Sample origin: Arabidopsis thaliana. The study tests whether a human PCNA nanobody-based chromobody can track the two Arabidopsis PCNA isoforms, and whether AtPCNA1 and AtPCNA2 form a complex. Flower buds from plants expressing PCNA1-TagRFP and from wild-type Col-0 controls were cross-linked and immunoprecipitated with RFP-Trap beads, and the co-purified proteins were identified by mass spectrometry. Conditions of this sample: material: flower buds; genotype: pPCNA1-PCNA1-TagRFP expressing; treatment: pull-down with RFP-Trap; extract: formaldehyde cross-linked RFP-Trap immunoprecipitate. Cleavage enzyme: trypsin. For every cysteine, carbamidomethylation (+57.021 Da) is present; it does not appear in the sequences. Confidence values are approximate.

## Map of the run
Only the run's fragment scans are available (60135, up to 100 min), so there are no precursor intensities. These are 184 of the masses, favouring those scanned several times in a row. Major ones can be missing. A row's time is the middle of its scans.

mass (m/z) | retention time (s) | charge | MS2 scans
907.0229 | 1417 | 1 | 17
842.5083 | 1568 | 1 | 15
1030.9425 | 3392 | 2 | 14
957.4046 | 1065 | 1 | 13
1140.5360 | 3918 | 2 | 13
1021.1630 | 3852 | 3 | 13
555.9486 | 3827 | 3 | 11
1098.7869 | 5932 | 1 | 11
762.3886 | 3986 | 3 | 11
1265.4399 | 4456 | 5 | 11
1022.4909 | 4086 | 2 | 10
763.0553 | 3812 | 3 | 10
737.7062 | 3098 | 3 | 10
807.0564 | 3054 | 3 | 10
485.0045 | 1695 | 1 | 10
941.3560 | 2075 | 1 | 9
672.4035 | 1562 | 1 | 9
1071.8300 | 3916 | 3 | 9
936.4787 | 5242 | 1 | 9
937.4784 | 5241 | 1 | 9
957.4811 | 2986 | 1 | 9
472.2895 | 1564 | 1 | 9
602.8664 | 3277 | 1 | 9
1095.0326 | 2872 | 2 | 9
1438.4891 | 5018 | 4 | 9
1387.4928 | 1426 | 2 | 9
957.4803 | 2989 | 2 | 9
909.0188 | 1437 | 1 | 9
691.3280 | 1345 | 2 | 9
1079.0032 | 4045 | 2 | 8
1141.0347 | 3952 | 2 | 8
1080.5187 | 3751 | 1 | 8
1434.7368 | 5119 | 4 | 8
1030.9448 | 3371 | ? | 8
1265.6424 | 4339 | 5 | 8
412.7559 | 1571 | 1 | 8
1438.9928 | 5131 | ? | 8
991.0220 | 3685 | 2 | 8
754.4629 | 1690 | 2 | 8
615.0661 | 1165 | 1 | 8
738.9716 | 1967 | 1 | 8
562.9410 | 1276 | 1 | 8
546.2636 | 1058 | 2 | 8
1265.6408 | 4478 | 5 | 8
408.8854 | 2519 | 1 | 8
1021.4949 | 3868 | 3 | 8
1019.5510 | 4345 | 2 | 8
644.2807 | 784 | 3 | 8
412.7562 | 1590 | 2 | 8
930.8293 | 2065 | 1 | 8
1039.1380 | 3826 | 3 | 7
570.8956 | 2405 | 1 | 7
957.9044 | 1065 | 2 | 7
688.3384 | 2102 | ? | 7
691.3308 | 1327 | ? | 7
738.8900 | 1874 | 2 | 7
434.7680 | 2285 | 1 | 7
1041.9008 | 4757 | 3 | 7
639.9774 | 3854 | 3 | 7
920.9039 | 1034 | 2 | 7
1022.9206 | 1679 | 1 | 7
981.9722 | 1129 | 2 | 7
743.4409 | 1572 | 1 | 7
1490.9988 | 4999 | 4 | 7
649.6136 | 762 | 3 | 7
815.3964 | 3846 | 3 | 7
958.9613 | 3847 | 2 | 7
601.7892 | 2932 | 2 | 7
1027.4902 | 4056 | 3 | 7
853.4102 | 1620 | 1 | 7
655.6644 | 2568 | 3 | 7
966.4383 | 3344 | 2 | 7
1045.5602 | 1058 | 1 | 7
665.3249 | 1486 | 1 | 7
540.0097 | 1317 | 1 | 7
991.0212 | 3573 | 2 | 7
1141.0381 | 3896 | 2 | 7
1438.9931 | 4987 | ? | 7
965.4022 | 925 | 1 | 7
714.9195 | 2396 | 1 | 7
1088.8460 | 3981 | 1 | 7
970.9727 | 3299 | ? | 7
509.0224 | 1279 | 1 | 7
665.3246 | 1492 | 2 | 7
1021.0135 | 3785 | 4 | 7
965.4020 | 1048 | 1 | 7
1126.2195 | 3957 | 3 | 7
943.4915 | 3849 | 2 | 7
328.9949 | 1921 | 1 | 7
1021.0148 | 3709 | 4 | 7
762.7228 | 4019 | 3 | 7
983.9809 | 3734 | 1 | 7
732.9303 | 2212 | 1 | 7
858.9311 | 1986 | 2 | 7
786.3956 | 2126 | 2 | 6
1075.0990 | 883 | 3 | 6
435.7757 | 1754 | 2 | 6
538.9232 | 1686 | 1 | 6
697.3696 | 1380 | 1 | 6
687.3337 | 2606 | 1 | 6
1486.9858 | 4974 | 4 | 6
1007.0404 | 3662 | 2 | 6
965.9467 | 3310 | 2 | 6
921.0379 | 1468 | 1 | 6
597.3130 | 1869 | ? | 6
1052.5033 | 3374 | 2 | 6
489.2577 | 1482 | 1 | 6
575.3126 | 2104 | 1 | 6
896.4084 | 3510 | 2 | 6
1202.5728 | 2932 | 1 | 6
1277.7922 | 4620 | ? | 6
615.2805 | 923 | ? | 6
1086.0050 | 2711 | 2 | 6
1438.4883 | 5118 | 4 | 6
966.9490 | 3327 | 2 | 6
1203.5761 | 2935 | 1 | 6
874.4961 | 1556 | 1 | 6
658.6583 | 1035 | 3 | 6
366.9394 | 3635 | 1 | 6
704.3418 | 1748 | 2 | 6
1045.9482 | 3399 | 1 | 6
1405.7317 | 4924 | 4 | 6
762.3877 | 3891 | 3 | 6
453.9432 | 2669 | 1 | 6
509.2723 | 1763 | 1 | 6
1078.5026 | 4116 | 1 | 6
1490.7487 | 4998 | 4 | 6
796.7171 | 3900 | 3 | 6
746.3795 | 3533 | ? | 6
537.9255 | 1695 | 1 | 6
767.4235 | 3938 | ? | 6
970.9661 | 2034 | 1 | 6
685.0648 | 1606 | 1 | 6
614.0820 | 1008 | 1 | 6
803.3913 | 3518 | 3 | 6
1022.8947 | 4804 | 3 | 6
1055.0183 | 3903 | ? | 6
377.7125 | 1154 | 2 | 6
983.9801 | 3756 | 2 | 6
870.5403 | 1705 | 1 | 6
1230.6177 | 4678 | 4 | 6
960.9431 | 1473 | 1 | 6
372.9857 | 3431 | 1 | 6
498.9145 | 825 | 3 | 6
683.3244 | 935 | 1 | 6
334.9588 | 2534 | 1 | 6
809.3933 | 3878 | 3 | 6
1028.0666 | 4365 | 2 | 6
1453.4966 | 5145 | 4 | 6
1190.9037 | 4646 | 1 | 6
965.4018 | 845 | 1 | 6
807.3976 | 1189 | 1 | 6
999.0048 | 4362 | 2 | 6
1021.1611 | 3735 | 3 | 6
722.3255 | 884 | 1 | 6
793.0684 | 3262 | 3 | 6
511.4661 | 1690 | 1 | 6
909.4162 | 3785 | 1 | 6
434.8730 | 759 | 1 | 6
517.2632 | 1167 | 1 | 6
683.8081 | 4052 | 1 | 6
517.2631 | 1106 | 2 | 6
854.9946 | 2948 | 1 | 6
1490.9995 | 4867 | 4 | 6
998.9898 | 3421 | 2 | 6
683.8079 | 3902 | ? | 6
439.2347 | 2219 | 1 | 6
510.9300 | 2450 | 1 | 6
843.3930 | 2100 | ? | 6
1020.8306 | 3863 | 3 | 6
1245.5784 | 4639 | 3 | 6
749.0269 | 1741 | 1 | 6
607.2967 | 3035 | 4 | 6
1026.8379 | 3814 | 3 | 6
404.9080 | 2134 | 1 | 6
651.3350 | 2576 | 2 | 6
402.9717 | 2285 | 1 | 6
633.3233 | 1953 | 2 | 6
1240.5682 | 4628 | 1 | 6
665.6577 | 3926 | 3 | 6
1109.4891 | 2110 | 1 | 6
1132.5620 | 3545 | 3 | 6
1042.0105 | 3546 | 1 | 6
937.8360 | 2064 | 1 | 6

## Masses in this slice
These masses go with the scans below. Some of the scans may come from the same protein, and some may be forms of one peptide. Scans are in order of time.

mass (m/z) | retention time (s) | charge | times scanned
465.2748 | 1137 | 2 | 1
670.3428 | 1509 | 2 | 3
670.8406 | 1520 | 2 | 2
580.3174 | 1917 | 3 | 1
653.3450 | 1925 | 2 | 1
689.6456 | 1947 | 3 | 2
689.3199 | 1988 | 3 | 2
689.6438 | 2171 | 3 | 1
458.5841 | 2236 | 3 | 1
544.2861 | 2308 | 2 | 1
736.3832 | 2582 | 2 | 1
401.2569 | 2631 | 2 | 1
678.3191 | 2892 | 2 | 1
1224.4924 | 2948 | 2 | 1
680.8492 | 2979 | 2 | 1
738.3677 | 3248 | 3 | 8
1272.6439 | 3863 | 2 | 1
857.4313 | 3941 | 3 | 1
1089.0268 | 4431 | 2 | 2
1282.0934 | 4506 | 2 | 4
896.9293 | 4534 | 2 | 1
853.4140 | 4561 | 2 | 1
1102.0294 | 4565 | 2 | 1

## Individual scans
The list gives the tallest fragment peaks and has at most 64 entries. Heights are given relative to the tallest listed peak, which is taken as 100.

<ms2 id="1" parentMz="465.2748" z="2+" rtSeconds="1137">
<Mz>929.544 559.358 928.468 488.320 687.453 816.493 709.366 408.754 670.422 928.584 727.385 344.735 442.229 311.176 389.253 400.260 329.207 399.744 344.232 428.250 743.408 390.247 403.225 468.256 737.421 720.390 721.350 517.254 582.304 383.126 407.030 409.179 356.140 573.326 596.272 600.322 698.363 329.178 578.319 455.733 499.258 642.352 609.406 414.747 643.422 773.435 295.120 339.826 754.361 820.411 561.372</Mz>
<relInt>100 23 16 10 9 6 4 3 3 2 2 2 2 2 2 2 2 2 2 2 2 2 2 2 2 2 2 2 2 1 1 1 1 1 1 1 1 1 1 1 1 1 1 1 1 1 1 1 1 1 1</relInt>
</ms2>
Labelled peaks:
y3 +TIR 389.253
y4 +V 488.320
y5 +A 559.358
y6 +K 687.453
y6^2 344.232
y7 +E 816.493
y7^2 408.754
b4 442.229
b6 +VT 642.352
y6-17 670.422
y7-18^2 399.744
b7-18 737.421
precursor 929.544
internal KAVT 400.260
internal EKAV 428.250
Rank 1: [Acetyl]-AEKAVTIR (prob. 99%)
From: Small ribosomal subunit protein eS24z (RPS24A, Q9SS17) (or a close relative)

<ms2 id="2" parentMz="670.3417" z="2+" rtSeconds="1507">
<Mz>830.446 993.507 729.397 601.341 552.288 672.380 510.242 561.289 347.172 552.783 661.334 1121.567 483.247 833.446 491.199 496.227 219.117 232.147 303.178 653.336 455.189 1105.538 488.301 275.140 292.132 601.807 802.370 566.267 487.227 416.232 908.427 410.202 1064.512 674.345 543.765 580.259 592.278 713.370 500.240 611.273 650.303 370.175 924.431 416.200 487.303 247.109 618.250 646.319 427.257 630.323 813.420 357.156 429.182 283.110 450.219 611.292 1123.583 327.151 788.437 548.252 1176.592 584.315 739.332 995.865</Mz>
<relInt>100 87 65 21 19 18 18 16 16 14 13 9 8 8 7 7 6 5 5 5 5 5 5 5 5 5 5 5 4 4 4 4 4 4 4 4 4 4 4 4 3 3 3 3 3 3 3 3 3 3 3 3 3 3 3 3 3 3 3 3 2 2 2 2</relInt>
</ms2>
Labelled peaks:
y3 +AGR 303.178
y5 +AI 487.303
y6 +N 601.341
y7 +A 672.380
y8 +G 729.397
y9 +T 830.446
y10 +Y 993.507
y11 +Q 1121.567
y11^2 561.289
b2 +FA 219.117
b3 +Q 347.172
b4 +Y 510.242
b5 +T 611.273
b7 +GA 739.332
b9 +NA 924.431
y6-17 584.315
y9-17 813.420
y11-18^2 552.288
y11-17^2 552.783
b6-18 650.303
precursor-18^2 661.334
internal QY 292.132
Rank 1: FAQYTGANAIAGR (prob. 99%)
From: Small ribosomal subunit protein uS2z (RPSaA, Q08682)

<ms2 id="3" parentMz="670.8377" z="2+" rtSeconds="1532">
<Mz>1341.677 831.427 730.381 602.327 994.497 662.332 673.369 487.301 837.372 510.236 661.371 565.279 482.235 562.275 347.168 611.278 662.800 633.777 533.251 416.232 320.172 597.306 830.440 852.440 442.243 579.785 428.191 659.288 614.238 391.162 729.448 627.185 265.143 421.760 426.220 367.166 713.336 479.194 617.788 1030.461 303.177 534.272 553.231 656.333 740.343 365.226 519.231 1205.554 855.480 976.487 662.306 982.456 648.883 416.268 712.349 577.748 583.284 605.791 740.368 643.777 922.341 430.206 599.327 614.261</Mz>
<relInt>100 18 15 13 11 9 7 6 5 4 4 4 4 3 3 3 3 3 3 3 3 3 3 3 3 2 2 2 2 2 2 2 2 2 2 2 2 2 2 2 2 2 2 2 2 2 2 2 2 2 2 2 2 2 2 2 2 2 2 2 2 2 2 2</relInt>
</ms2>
Against scan 2, the neutral mass is about 0.99 Da heavier. The peaks in common include that scan's b3, b4, b5, y3 and y5. Moved by the same mass: that scan's y6 to 602.327, y7 to 673.369, y8 to 730.381, y9 to 831.427, y10 to 994.497.
Labelled peaks:
y3 +AGR 303.177
y4 +I 416.268
y5 +A 487.301
y6 +N[Deamidated] 602.327
y7 +A 673.369
y8 +G 730.381
y9 +T 831.427
y10 +Y 994.497
y12^2 +AQ 597.306
b3 +FAQ 347.168
b4 +Y 510.236
b5 +T 611.278
y7-17 656.333
y10-18 976.487
precursor-17^2 662.332
Rank 1: FAQYTGAN[Deamidated]AIAGR (prob. 99%)
From: Small ribosomal subunit protein uS2z (RPSaA, Q08682)

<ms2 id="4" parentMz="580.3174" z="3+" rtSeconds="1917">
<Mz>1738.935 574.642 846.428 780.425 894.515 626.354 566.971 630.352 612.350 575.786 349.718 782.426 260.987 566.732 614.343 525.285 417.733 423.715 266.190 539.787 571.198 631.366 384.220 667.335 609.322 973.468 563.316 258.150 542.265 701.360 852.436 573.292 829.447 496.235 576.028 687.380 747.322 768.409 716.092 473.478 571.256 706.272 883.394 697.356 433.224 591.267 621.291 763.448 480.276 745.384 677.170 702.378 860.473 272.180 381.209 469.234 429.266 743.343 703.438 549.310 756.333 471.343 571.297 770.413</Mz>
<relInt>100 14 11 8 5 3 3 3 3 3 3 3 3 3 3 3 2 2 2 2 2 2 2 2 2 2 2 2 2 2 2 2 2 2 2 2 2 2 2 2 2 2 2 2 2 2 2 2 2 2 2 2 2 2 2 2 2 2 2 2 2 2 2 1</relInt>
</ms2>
Labelled peaks: no assignments
Rank 1: none found

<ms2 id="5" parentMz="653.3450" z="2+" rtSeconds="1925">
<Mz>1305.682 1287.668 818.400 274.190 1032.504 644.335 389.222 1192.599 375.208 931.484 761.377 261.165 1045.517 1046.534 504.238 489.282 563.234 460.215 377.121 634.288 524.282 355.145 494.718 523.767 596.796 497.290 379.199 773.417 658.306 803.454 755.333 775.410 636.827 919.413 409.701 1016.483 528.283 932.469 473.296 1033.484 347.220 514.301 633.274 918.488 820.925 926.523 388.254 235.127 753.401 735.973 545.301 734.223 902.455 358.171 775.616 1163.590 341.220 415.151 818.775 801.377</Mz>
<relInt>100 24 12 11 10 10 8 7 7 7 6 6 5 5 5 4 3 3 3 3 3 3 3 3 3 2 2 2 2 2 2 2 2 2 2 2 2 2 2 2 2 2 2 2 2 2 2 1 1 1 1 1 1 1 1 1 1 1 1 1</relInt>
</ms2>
Labelled peaks:
y2 +VR 274.190
y3 +D 389.222
y4 +D 504.238
y5 +E 633.274
y6 +K 761.377
y7 +G 818.400
y7^2 409.701
y8 +L 931.484
y9 +N 1045.517
y10 +F 1192.599
y10^2 596.796
b3 +LFN 375.208
b5 +LG 545.301
b9 1032.504
y7-17 801.377
b3-17 358.171
b5-17 528.283
precursor-18^2 644.335
precursor 1305.682
Rank 1: LFNLGKEDDVR (prob. 99%)
From: Small ribosomal subunit protein eS6y (RPS6B, P51430)

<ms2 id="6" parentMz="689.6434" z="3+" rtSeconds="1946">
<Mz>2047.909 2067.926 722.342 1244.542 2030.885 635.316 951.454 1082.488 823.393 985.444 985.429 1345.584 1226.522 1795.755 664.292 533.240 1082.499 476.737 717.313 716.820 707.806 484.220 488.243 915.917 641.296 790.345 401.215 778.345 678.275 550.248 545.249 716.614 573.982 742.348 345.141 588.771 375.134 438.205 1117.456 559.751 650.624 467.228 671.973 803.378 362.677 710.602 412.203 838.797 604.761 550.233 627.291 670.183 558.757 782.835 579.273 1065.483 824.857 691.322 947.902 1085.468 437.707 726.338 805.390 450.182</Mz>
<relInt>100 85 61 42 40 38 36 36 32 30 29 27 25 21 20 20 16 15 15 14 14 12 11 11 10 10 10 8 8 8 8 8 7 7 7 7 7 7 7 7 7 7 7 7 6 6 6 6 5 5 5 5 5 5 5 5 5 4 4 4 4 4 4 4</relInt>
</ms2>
Labelled peaks:
y3 +EPR 401.215
y4 +S 488.243
y5 +F 635.316
y6 +S 722.342
y7 +T 823.393
y7^2 412.203
y8 +Q 951.454
y9 +M 1082.488
b6 641.296
b7 +T 742.348
b9 +N[Deamidated]Q 985.444
b11 +MQ 1244.542
b12 +T 1345.584
b13^2 +S 716.820
b14^2 +F 790.345
b16 +SE 1795.755
y7-18 805.390
y8-18^2 467.228
y9-17 1065.483
y9-17^2 533.240
y13-18^2 778.345
b7-18^2 362.677
b9-18^2 484.220
b10-17^2 550.233
b11-18 1226.522
b12-18^2 664.292
b13-18^2 707.806
b15-18^2 824.857
internal TN[Deamidated]Q 345.141
internal N[Deamidated]QM 375.134
Rank 1: HTPGTFTN[Deamidated]QMQTSFSEPR (prob. 55%); HTPGTFTNQ[Deamidated]MQTSFSEPR (prob. 40%)
Too few site-determining ions to place the modification firmly.
From: Small ribosomal subunit protein uS2z (RPSaA, Q08682) (or a close relative)

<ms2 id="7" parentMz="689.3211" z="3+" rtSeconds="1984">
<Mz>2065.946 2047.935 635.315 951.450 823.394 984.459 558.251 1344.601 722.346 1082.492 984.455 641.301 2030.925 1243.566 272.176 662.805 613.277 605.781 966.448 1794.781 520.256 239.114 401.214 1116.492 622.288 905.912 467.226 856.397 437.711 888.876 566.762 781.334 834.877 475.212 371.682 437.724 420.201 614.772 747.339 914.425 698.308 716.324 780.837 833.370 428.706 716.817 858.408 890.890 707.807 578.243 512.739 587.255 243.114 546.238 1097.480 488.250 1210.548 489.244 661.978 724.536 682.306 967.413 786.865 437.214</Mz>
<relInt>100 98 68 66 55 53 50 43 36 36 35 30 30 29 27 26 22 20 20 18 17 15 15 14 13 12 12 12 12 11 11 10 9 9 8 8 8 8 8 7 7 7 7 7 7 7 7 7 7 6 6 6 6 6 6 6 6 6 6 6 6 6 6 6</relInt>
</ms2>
Labelled peaks:
y2 +PR 272.176
y3 +E 401.214
y4 +S 488.250
y5 +F 635.315
y6 +S 722.346
y7 +T 823.394
y8 +Q 951.450
y9 +M 1082.492
y10 +Q 1210.548
y10^2 605.781
y11^2 +N 662.805
y13^2 +FT 786.865
y16^2 +PGT 914.425
b2 +HT 239.114
b6 641.301
b7^2 +T 371.682
b8 +N 856.397
b8^2 428.706
b9 +Q 984.455
b10^2 +M 558.251
b11 +Q 1243.566
b11^2 622.288
b12 +T 1344.601
b13^2 +S 716.324
b15^2 +FS 833.370
b16 +E 1794.781
y8-18^2 467.226
y16-17^2 905.912
b9-18 966.448
b9-17 967.413
b10-18 1097.480
b11-18^2 613.277
b13-17^2 707.807
b14-18^2 780.837
b14-17^2 781.334
b16-18^2 888.876
precursor 2065.946
Rank 1: HTPGTFTNQMQTSFSEPR (prob. 99%)
From: Small ribosomal subunit protein uS2z (RPSaA, Q08682) (or a close relative)

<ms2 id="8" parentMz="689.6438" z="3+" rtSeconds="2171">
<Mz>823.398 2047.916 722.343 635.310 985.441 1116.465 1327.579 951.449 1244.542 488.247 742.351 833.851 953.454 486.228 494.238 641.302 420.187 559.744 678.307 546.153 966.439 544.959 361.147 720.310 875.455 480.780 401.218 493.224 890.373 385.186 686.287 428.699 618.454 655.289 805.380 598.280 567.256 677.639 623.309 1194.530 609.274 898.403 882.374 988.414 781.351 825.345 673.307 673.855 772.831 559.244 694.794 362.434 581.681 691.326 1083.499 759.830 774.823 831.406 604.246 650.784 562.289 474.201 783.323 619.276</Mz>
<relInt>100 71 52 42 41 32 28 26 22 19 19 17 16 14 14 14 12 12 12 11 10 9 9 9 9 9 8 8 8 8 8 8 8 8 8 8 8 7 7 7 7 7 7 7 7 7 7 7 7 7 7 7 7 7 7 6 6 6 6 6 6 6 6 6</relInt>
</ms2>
Relative to scan 7, this peptide measures about 0.97 Da heavier. Shared peaks include scan 7's b6, b8^2, y3, y4, y5, y6, y7 and y8. Moved by the same mass, divided by the ion's charge: that scan's b9 to 985.441, b11 to 1244.542, b15^2 to 833.851.
Labelled peaks:
y3 +EPR 401.218
y4 +S 488.247
y5 +F 635.310
y6 +S 722.343
y7 +T 823.398
y8 +Q 951.449
b5 494.238
b6 +F 641.302
b7 +T 742.351
b8^2 +N 428.699
b9 +Q[Deamidated] 985.441
b9^2 493.224
b10 +M 1116.465
b11 +Q 1244.542
b12^2 +T 673.307
b15^2 +SFS 833.851
y7-18 805.380
y10-17 1194.530
b8-17^2 420.187
b12-18 1327.579
b14-18^2 781.351
b15-17^2 825.345
Rank 1: HTPGTFTNQ[Deamidated]MQTSFSEPR (prob. 80%); HTPGTFTN[Deamidated]QMQTSFSEPR (prob. 20%)
Too few site-determining ions to place the modification firmly.
From: Small ribosomal subunit protein uS2z (RPSaA, Q08682) (or a close relative)

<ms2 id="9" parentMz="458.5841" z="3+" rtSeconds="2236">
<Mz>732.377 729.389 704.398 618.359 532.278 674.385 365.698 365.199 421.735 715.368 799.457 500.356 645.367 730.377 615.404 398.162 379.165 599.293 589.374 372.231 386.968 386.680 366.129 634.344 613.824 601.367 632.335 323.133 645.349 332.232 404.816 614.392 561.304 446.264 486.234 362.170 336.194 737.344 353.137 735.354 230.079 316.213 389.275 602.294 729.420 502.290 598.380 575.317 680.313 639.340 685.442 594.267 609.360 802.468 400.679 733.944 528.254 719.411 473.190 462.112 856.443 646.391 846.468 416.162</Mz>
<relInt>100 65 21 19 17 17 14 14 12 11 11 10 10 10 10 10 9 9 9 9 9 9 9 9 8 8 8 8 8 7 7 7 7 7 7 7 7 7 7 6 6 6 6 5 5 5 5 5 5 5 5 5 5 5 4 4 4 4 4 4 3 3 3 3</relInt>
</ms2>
Labelled peaks:
y3 +KGK 332.232
y4 +N 446.264
y5 +N[Deamidated] 561.304
y6 +A 632.335
y7 +P 729.389
y7^2 365.199
y8^2 +I 421.735
b3 +FVD 362.170
b5 +IG 532.278
b6 +I 645.367
Rank 1: FVDIGIPAN[Deamidated]NKGK (prob. 65%); FVDIGIPANN[Deamidated]KGK (prob. 25%)
Too few site-determining ions to place the modification firmly.
From: Small ribosomal subunit protein uS2z (RPSaA, Q08682) (or a close relative)

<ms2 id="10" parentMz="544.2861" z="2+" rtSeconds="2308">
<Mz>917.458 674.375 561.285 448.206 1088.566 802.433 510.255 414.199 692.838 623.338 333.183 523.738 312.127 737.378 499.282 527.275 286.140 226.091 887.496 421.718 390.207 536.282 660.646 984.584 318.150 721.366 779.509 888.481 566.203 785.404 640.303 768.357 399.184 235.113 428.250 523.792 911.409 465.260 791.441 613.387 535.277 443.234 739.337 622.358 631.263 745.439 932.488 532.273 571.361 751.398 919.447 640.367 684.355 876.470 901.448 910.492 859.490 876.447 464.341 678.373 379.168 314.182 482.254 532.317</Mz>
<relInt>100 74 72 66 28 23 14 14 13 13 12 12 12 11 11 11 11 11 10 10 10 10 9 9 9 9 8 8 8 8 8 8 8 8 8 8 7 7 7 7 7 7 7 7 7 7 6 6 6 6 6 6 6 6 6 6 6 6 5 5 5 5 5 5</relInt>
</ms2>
Labelled peaks:
y3 +GEK 333.183
y4 +N[Deamidated] 448.206
y5 +L 561.285
y6 +L 674.375
y7 +Q 802.433
y8 +D 917.458
b3 +GLD 286.140
b4 +Q 414.199
b5 +L 527.275
b6 +L 640.367
y7-17 785.404
b5-17 510.255
b6-18 622.358
b6-17 623.338
b7-18 737.378
precursor-18^2 535.277
Rank 1: GLDQLLN[Deamidated]GEK (prob. 99%)
From: Tapetum-specific methyltransferase 1 (TSM1, Q9C9W4)

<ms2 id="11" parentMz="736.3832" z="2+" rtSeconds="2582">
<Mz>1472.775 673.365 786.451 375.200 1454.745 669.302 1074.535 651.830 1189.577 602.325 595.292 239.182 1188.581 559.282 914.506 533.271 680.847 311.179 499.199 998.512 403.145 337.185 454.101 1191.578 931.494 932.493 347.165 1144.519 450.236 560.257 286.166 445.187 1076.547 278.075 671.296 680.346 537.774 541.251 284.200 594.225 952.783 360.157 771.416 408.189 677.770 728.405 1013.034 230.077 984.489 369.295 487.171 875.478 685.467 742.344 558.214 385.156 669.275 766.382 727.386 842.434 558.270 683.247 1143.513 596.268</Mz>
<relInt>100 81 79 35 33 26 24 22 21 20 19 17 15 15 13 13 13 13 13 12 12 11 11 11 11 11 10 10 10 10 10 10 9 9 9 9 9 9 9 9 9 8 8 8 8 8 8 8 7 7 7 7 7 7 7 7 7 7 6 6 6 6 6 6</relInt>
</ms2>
Labelled peaks:
y3 +AER 375.200
y5 +QV 602.325
y6 +A 673.365
y6^2 337.185
y7 +L 786.451
y8 +Q 914.506
y9 +C 1074.535
y9^2 537.774
y10 +N 1188.581
b3 +IGL 284.200
b5 +NC 558.270
b9 998.512
b5-17 541.251
b6-17 669.302
precursor-18^2 727.386
internal GLNC 445.187
y10 13C 1189.577
Rank 1: IGLNCQLAQVAER (prob. 99%)
From: Beta-galactosidase (lacZ, P00722, Escherichia coli)

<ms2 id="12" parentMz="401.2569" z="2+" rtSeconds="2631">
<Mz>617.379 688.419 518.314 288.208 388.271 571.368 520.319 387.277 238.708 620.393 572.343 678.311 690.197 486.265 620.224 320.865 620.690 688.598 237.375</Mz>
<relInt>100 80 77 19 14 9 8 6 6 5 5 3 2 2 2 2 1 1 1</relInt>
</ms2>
Labelled peaks:
y2 +LR 288.208
y3 +V 387.277
y4 +M 518.314
y5 +V 617.379
y6 +A 688.419
Rank 1: LAVMVLR (prob. 99%)
From: Beta-galactosidase (lacZ, P00722, Escherichia coli)

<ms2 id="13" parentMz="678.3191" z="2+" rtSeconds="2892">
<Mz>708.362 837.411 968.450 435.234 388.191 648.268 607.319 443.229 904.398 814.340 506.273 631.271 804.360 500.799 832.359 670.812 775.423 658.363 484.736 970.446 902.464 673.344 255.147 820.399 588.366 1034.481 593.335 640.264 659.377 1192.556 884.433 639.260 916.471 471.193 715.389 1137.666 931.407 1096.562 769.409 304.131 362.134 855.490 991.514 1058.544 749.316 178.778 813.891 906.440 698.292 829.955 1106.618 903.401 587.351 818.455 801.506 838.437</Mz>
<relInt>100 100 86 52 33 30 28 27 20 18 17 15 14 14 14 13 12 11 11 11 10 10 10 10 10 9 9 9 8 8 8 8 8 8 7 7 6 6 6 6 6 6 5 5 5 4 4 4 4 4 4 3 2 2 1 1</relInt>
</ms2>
Labelled peaks:
y3 +YPR 435.234
y4 +A 506.273
y5 +T 607.319
y6 +T 708.362
y7 +E 837.411
y8 +M 968.450
b3 +[Gln->pyro-Glu]-QYI 388.191
b5 +ME 648.268
b6 +T 749.316
y2-17 255.147
b7-18 832.359
b8-18 903.401
Rank 1: [Gln->pyro-Glu]-QYIMETTAYPR (prob. 99%)
From: Tapetum-specific methyltransferase 1 (TSM1, Q9C9W4)

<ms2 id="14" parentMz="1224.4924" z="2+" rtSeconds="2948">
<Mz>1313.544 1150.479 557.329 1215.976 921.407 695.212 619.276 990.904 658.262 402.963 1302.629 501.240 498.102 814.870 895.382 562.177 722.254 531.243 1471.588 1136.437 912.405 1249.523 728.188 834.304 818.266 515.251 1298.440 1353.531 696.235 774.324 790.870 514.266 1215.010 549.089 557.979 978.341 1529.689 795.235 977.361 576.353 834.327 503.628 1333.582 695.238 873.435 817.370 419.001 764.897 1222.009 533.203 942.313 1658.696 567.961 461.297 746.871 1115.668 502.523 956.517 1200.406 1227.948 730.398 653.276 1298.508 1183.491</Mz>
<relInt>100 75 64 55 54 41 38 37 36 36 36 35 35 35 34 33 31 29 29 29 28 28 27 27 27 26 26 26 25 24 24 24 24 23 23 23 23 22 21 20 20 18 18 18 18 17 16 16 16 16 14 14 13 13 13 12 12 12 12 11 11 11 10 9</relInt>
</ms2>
Labelled peaks:
y4 501.240
y7 +GDT 774.324
y8 +F 921.407
y11 +GGD 1150.479
y12 +Y 1313.544
y14 +SA 1471.588
b8 977.361
b11 +SAY 1298.508
b5-18 562.177
precursor-17^2 1215.976
Rank 1: YDEN[Deamidated]GNPWSAYGGDFGDTPNDR (prob. 60%); YDENGN[Deamidated]PWSAYGGDFGDTPNDR (prob. 15%)
Too few site-determining ions to place the modification firmly.
From: Beta-galactosidase (lacZ, P00722, Escherichia coli), if the peptide is right

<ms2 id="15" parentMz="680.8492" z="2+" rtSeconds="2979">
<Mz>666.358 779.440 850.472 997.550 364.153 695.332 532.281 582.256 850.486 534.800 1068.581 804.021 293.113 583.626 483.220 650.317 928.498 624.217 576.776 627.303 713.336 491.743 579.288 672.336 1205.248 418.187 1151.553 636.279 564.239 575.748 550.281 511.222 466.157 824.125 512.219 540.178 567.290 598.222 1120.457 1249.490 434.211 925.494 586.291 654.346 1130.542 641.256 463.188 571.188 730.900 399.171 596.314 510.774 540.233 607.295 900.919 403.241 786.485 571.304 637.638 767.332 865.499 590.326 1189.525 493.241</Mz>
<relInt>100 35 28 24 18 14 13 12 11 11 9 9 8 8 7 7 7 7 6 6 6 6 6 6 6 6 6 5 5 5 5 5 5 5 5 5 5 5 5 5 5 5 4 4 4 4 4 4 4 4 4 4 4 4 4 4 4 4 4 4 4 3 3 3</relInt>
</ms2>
Labelled peaks:
y6 666.358
y7 +L 779.440
y8 +A 850.472
y9 +F 997.550
y10 +A 1068.581
y10^2 534.800
b2 +YE 293.113
b3 +A 364.153
b4 +F 511.222
b5 +A 582.256
b6 +L 695.332
b5-18 564.239
precursor-17^2 672.336
Rank 1: YEAFALPEPAPR (prob. 90%)
From: Pinin/SDK/MemA protein domain-containing protein (At1g15200, A0A654E9Y9)

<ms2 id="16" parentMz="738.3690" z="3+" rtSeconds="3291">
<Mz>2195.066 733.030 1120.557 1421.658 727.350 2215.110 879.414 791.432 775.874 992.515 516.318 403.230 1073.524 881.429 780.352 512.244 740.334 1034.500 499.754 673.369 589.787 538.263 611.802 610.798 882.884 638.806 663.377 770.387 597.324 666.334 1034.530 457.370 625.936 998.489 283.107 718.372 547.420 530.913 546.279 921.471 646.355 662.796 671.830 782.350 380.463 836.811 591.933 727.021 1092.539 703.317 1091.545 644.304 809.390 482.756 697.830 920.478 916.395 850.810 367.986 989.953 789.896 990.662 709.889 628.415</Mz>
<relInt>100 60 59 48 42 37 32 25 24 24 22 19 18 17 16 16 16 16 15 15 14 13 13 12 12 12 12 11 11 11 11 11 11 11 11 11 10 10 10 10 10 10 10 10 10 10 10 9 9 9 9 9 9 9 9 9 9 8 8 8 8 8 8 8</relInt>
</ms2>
Labelled peaks:
y4 403.230
y5 +I 516.318
y6 +F 663.377
y7 +Q 791.432
y8 +E 920.478
y9 +N 1034.530
y10 +G 1091.545
y10^2 546.279
y11^2 +E 610.798
b7 780.352
b8 +V 879.414
b9 +L 992.515
b11^2 +EG 589.787
b13 +NE 1421.658
y6-17 646.355
y10-18 1073.524
y10 13C 1092.539
Rank 1: LGEHN[Deamidated]IDVLEGNEQFINAAK with an M+1 precursor (prob. 90%)
From: Trypsin (P00761, Sus scrofa), a common contaminant

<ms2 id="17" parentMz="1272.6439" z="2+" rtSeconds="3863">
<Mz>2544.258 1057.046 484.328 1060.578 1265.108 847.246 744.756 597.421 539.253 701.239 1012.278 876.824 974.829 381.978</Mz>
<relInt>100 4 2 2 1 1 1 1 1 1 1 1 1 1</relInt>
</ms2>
Labelled peaks:
y4 484.328
y9 1060.578
y19^2 1057.046
precursor 2544.258
Rank 1: AGDSTPEELANATQVQGDYLPIVR (prob. 60%)
From: Large ribosomal subunit protein eL13z (RPL13B, P41127), if the peptide is right

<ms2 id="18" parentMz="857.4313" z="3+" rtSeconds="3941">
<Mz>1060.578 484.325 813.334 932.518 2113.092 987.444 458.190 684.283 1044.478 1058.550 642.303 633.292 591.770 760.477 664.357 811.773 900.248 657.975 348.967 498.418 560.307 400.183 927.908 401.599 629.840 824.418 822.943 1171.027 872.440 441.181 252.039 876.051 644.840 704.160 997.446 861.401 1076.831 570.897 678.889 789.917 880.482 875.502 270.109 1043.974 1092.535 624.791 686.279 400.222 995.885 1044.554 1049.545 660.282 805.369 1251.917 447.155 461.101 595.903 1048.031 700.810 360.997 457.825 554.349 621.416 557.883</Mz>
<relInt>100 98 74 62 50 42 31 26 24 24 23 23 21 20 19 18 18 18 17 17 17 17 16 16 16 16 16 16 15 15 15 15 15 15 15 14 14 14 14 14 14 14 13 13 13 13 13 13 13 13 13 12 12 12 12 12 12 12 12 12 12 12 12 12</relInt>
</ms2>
Labelled peaks:
y4 484.325
y6 +YL 760.477
y7 +D 875.502
y8 +G 932.518
y9 +Q 1060.578
y15^2 822.943
y19 2113.092
b3 +[Delta:H(2)C(2)]-AGD 270.109
b5 +ST 458.190
b7 +PE 684.283
b8 +E 813.334
b10 +LA 997.446
y19-18^2 1048.031
internal VQGD 400.183
internal ATQV 400.222
Rank 1: [Delta:H(2)C(2)]-AGDSTPEELANATQVQGDYLPIVR (prob. 40%)
From: Large ribosomal subunit protein eL13z (RPL13B, P41127), if the peptide is right

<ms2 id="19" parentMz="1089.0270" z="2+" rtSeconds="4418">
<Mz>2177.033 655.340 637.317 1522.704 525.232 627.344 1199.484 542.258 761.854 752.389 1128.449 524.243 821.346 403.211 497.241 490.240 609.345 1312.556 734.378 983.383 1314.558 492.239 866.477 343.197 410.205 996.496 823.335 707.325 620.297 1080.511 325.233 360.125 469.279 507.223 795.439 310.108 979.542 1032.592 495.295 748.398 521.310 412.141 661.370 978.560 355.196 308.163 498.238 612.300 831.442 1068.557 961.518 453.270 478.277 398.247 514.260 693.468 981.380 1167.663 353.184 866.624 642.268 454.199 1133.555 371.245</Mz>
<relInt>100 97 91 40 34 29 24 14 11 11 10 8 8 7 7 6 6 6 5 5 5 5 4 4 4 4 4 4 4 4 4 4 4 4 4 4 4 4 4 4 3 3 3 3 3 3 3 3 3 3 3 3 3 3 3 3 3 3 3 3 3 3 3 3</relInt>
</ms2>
Labelled peaks:
y3 +PMR 403.211
y4 +S 490.240
y7 +DTD 821.346
y8 +C 981.380
y9 +F 1128.449
y10 +A 1199.484
y11 +I 1312.556
y13 +PI 1522.704
y13^2 761.854
b6 542.258
b7 +I 655.340
b8 +P 752.389
b10 +II 978.560
b4-18 353.184
b5-18 410.205
b6-18 524.243
b6-17 525.232
b8-18 734.378
b10-17 961.518
a6 514.260
a7 627.344
precursor-17^2 1080.511
precursor 2177.033
Rank 1: EGALGNIPIIAFCDTDSPMR (prob. 99%)
From: Small ribosomal subunit protein uS2z (RPSaA, Q08682)

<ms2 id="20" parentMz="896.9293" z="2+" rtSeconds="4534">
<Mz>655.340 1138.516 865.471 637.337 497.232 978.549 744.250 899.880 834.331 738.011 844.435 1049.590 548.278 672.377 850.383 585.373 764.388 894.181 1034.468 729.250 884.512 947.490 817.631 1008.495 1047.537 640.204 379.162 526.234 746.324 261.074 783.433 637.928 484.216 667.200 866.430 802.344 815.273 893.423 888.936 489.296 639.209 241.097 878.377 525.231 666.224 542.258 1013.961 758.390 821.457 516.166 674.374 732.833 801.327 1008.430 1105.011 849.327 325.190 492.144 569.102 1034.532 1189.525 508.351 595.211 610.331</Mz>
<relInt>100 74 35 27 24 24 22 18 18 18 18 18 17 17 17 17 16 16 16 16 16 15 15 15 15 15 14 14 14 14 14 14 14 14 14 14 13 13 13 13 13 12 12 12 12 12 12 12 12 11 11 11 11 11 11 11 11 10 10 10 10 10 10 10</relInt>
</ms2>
Relative to scan 19, this peptide measures about 384.20 Da lighter. Shared peaks include scan 19's b6, b7 and b10. Shifted by that mass: that scan's y9 to 744.250 (y6 here), y10 to 815.273 (y7 here), y13 to 1138.516 (y10 here).
Labelled peaks:
y6 744.250
y7 +A 815.273
y10 +PII 1138.516
b6 542.258
b7 +I 655.340
b9 +PI 865.471
b10 +I 978.549
b11 +A 1049.590
b6-17 525.231
b7-18 637.337
Rank 1: EGALGNIPIIAFCDTDS (prob. 70%)
From: Small ribosomal subunit protein uS2z (RPSaA, Q08682), if the peptide is right

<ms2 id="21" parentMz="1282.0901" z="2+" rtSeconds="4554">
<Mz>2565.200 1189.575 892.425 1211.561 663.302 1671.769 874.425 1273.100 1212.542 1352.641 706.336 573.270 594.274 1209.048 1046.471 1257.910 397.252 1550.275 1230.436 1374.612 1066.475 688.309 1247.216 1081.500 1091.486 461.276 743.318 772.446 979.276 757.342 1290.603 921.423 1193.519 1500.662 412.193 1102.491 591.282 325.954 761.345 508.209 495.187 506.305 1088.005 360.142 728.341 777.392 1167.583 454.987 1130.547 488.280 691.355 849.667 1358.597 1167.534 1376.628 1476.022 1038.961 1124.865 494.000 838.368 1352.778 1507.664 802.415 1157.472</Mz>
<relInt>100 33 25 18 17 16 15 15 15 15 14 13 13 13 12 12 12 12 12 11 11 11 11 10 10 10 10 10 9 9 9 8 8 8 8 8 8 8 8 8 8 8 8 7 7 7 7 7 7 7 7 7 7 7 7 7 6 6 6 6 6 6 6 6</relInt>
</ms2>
Labelled peaks:
y4 591.282
y6 +SV 777.392
y10 1189.575
y11 +Y 1352.641
y14 +N[Deamidated]GF 1671.769
b5 488.280
b8 +CMI 892.425
b11 +N[Deamidated]GF 1211.561
b12 +Y 1374.612
y4-18 573.270
b7-18 761.345
b8-18 874.425
b10-18 1046.471
b11-18 1193.519
precursor-18^2 1273.100
Rank 1: SVSLTCMIN[Deamidated]GFYPSDISVEWEK (prob. 80%)

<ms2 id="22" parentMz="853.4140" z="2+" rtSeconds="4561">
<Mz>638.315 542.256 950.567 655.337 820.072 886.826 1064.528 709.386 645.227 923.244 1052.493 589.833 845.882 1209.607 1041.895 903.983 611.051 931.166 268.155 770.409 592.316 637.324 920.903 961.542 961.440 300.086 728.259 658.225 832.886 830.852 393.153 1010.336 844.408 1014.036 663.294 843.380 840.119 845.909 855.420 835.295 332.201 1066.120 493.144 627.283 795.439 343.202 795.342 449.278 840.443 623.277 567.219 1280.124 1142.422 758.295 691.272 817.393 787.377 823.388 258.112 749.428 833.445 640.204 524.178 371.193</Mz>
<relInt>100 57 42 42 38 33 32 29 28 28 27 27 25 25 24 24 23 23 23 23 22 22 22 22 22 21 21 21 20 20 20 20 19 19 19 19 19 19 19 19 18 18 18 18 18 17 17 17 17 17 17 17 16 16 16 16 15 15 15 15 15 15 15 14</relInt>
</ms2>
Compared with scan 19, this peptide measures about 471.23 Da lighter. The peaks in common include scan 19's b6 and b7. Moved by the same mass: that scan's y10 to 728.259 (y6 here).
Labelled peaks:
y6 728.259
b3 +EGA 258.112
b4 +L 371.193
b6 +GN 542.256
b7 +I 655.337
b7-18 637.324
b7-17 638.315
b10-17 961.542
precursor-18^2 844.408
internal FCDT 524.178
Rank 1: EGALGNIPIIAFCDTD (prob. 60%)
From: Small ribosomal subunit protein uS2z (RPSaA, Q08682), if the peptide is right

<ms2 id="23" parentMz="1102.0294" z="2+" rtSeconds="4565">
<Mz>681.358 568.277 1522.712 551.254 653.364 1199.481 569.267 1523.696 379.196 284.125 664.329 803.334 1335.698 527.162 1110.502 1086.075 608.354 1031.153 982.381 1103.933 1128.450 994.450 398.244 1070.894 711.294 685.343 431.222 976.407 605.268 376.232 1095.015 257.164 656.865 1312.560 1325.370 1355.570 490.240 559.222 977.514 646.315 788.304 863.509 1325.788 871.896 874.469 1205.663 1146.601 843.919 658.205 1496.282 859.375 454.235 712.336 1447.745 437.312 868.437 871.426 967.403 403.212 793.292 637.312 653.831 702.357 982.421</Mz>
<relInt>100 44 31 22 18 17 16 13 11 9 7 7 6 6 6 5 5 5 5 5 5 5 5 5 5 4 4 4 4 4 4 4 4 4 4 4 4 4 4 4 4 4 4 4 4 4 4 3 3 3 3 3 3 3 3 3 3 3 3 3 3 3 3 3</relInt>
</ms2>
Relative to scan 19, the neutral mass is about 26.00 Da heavier. The peaks in common include scan 19's y3, y4, y9, y10, y11 and y13. Moved by the same mass: scan 19's b6 to 568.277, b7 to 681.358.
Labelled peaks:
y3 +PMR 403.212
y4 +S 490.240
y5 +D 605.268
y9 1128.450
y10 +A 1199.481
y11 +I 1312.560
y13 +PI 1522.712
b3 +[Delta:H(2)C(2)]-EGA 284.125
b5 +LG 454.235
b6 +N 568.277
b7 +I 681.358
y7-18 803.334
b4-18 379.196
b6-17 551.254
b7-17 664.329
b9-17 874.469
b12-17 1205.663
a7 653.364
internal IPII 437.312
Rank 1: [Delta:H(2)C(2)]-EGALGNIPIIAFCDTDSPMR (prob. 90%)
From: Small ribosomal subunit protein uS2z (RPSaA, Q08682)

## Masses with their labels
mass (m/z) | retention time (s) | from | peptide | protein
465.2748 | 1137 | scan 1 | [Acetyl]-AEKAVTIR | RPS24A (or a close relative)
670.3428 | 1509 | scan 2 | FAQYTGANAIAGR | RPSaA
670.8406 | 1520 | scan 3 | FAQYTGAN[Deamidated]AIAGR | RPSaA
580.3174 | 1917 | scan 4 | unlabelled | -
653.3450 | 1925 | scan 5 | LFNLGKEDDVR | RPS6B
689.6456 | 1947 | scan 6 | HTPGTFTN[Deamidated]QMQTSFSEPR (site uncertain) | RPSaA (or a close relative)
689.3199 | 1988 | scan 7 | HTPGTFTNQMQTSFSEPR | RPSaA (or a close relative)
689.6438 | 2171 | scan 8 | HTPGTFTNQ[Deamidated]MQTSFSEPR (site uncertain) | RPSaA (or a close relative)
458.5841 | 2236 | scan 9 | FVDIGIPAN[Deamidated]NKGK (site uncertain) | RPSaA (or a close relative)
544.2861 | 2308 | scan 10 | GLDQLLN[Deamidated]GEK | TSM1
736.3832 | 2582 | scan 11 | IGLNCQLAQVAER | lacZ
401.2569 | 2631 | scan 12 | LAVMVLR | lacZ
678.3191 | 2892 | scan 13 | [Gln->pyro-Glu]-QYIMETTAYPR | TSM1
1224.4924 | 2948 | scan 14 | YDEN[Deamidated]GNPWSAYGGDFGDTPNDR (uncertain) | lacZ, if the peptide is right
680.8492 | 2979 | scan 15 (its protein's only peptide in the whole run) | YEAFALPEPAPR | Pinin/SDK/MemA protein domain-containing protein (A0A654E9Y9) (rests on one peptide)
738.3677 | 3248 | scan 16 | LGEHN[Deamidated]IDVLEGNEQFINAAK with an M+1 precursor | Trypsin (P00761) of Sus scrofa, a contaminant
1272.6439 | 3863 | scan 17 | AGDSTPEELANATQVQGDYLPIVR (uncertain) | RPL13B, if the peptide is right
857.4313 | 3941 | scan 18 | [Delta:H(2)C(2)]-AGDSTPEELANATQVQGDYLPIVR (only a guess) | RPL13B, if the peptide is right
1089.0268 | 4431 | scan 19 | EGALGNIPIIAFCDTDSPMR | RPSaA
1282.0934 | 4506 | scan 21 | SVSLTCMIN[Deamidated]GFYPSDISVEWEK (uncertain) | -
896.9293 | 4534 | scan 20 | EGALGNIPIIAFCDTDS (uncertain) | RPSaA, if the peptide is right
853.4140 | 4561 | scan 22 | EGALGNIPIIAFCDTD (uncertain) | RPSaA, if the peptide is right
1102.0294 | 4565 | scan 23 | [Delta:H(2)C(2)]-EGALGNIPIIAFCDTDSPMR | RPSaA

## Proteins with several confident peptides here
- Scans 2, 3, 6, 7, 8, 9, 19 and 23: 4 peptides of Small ribosomal subunit protein uS2z (RPSaA, Q08682). These scans cover residues 94-124 and 140-172 of its 298 residues. 2 of the peptides could also come from a close relative. Scans 20 and 22 may belong here too.
- Scans 10 and 13: 2 peptides of Tapetum-specific methyltransferase 1 (TSM1, Q9C9W4). These scans cover residues 18-28 and 132-141 of its 233 residues.
- Scans 11 and 12: 2 peptides of Beta-galactosidase (lacZ, P00722, Escherichia coli). These scans cover residues 185-191 and 883-895 of its 1024 residues. Scan 14 may belong here too.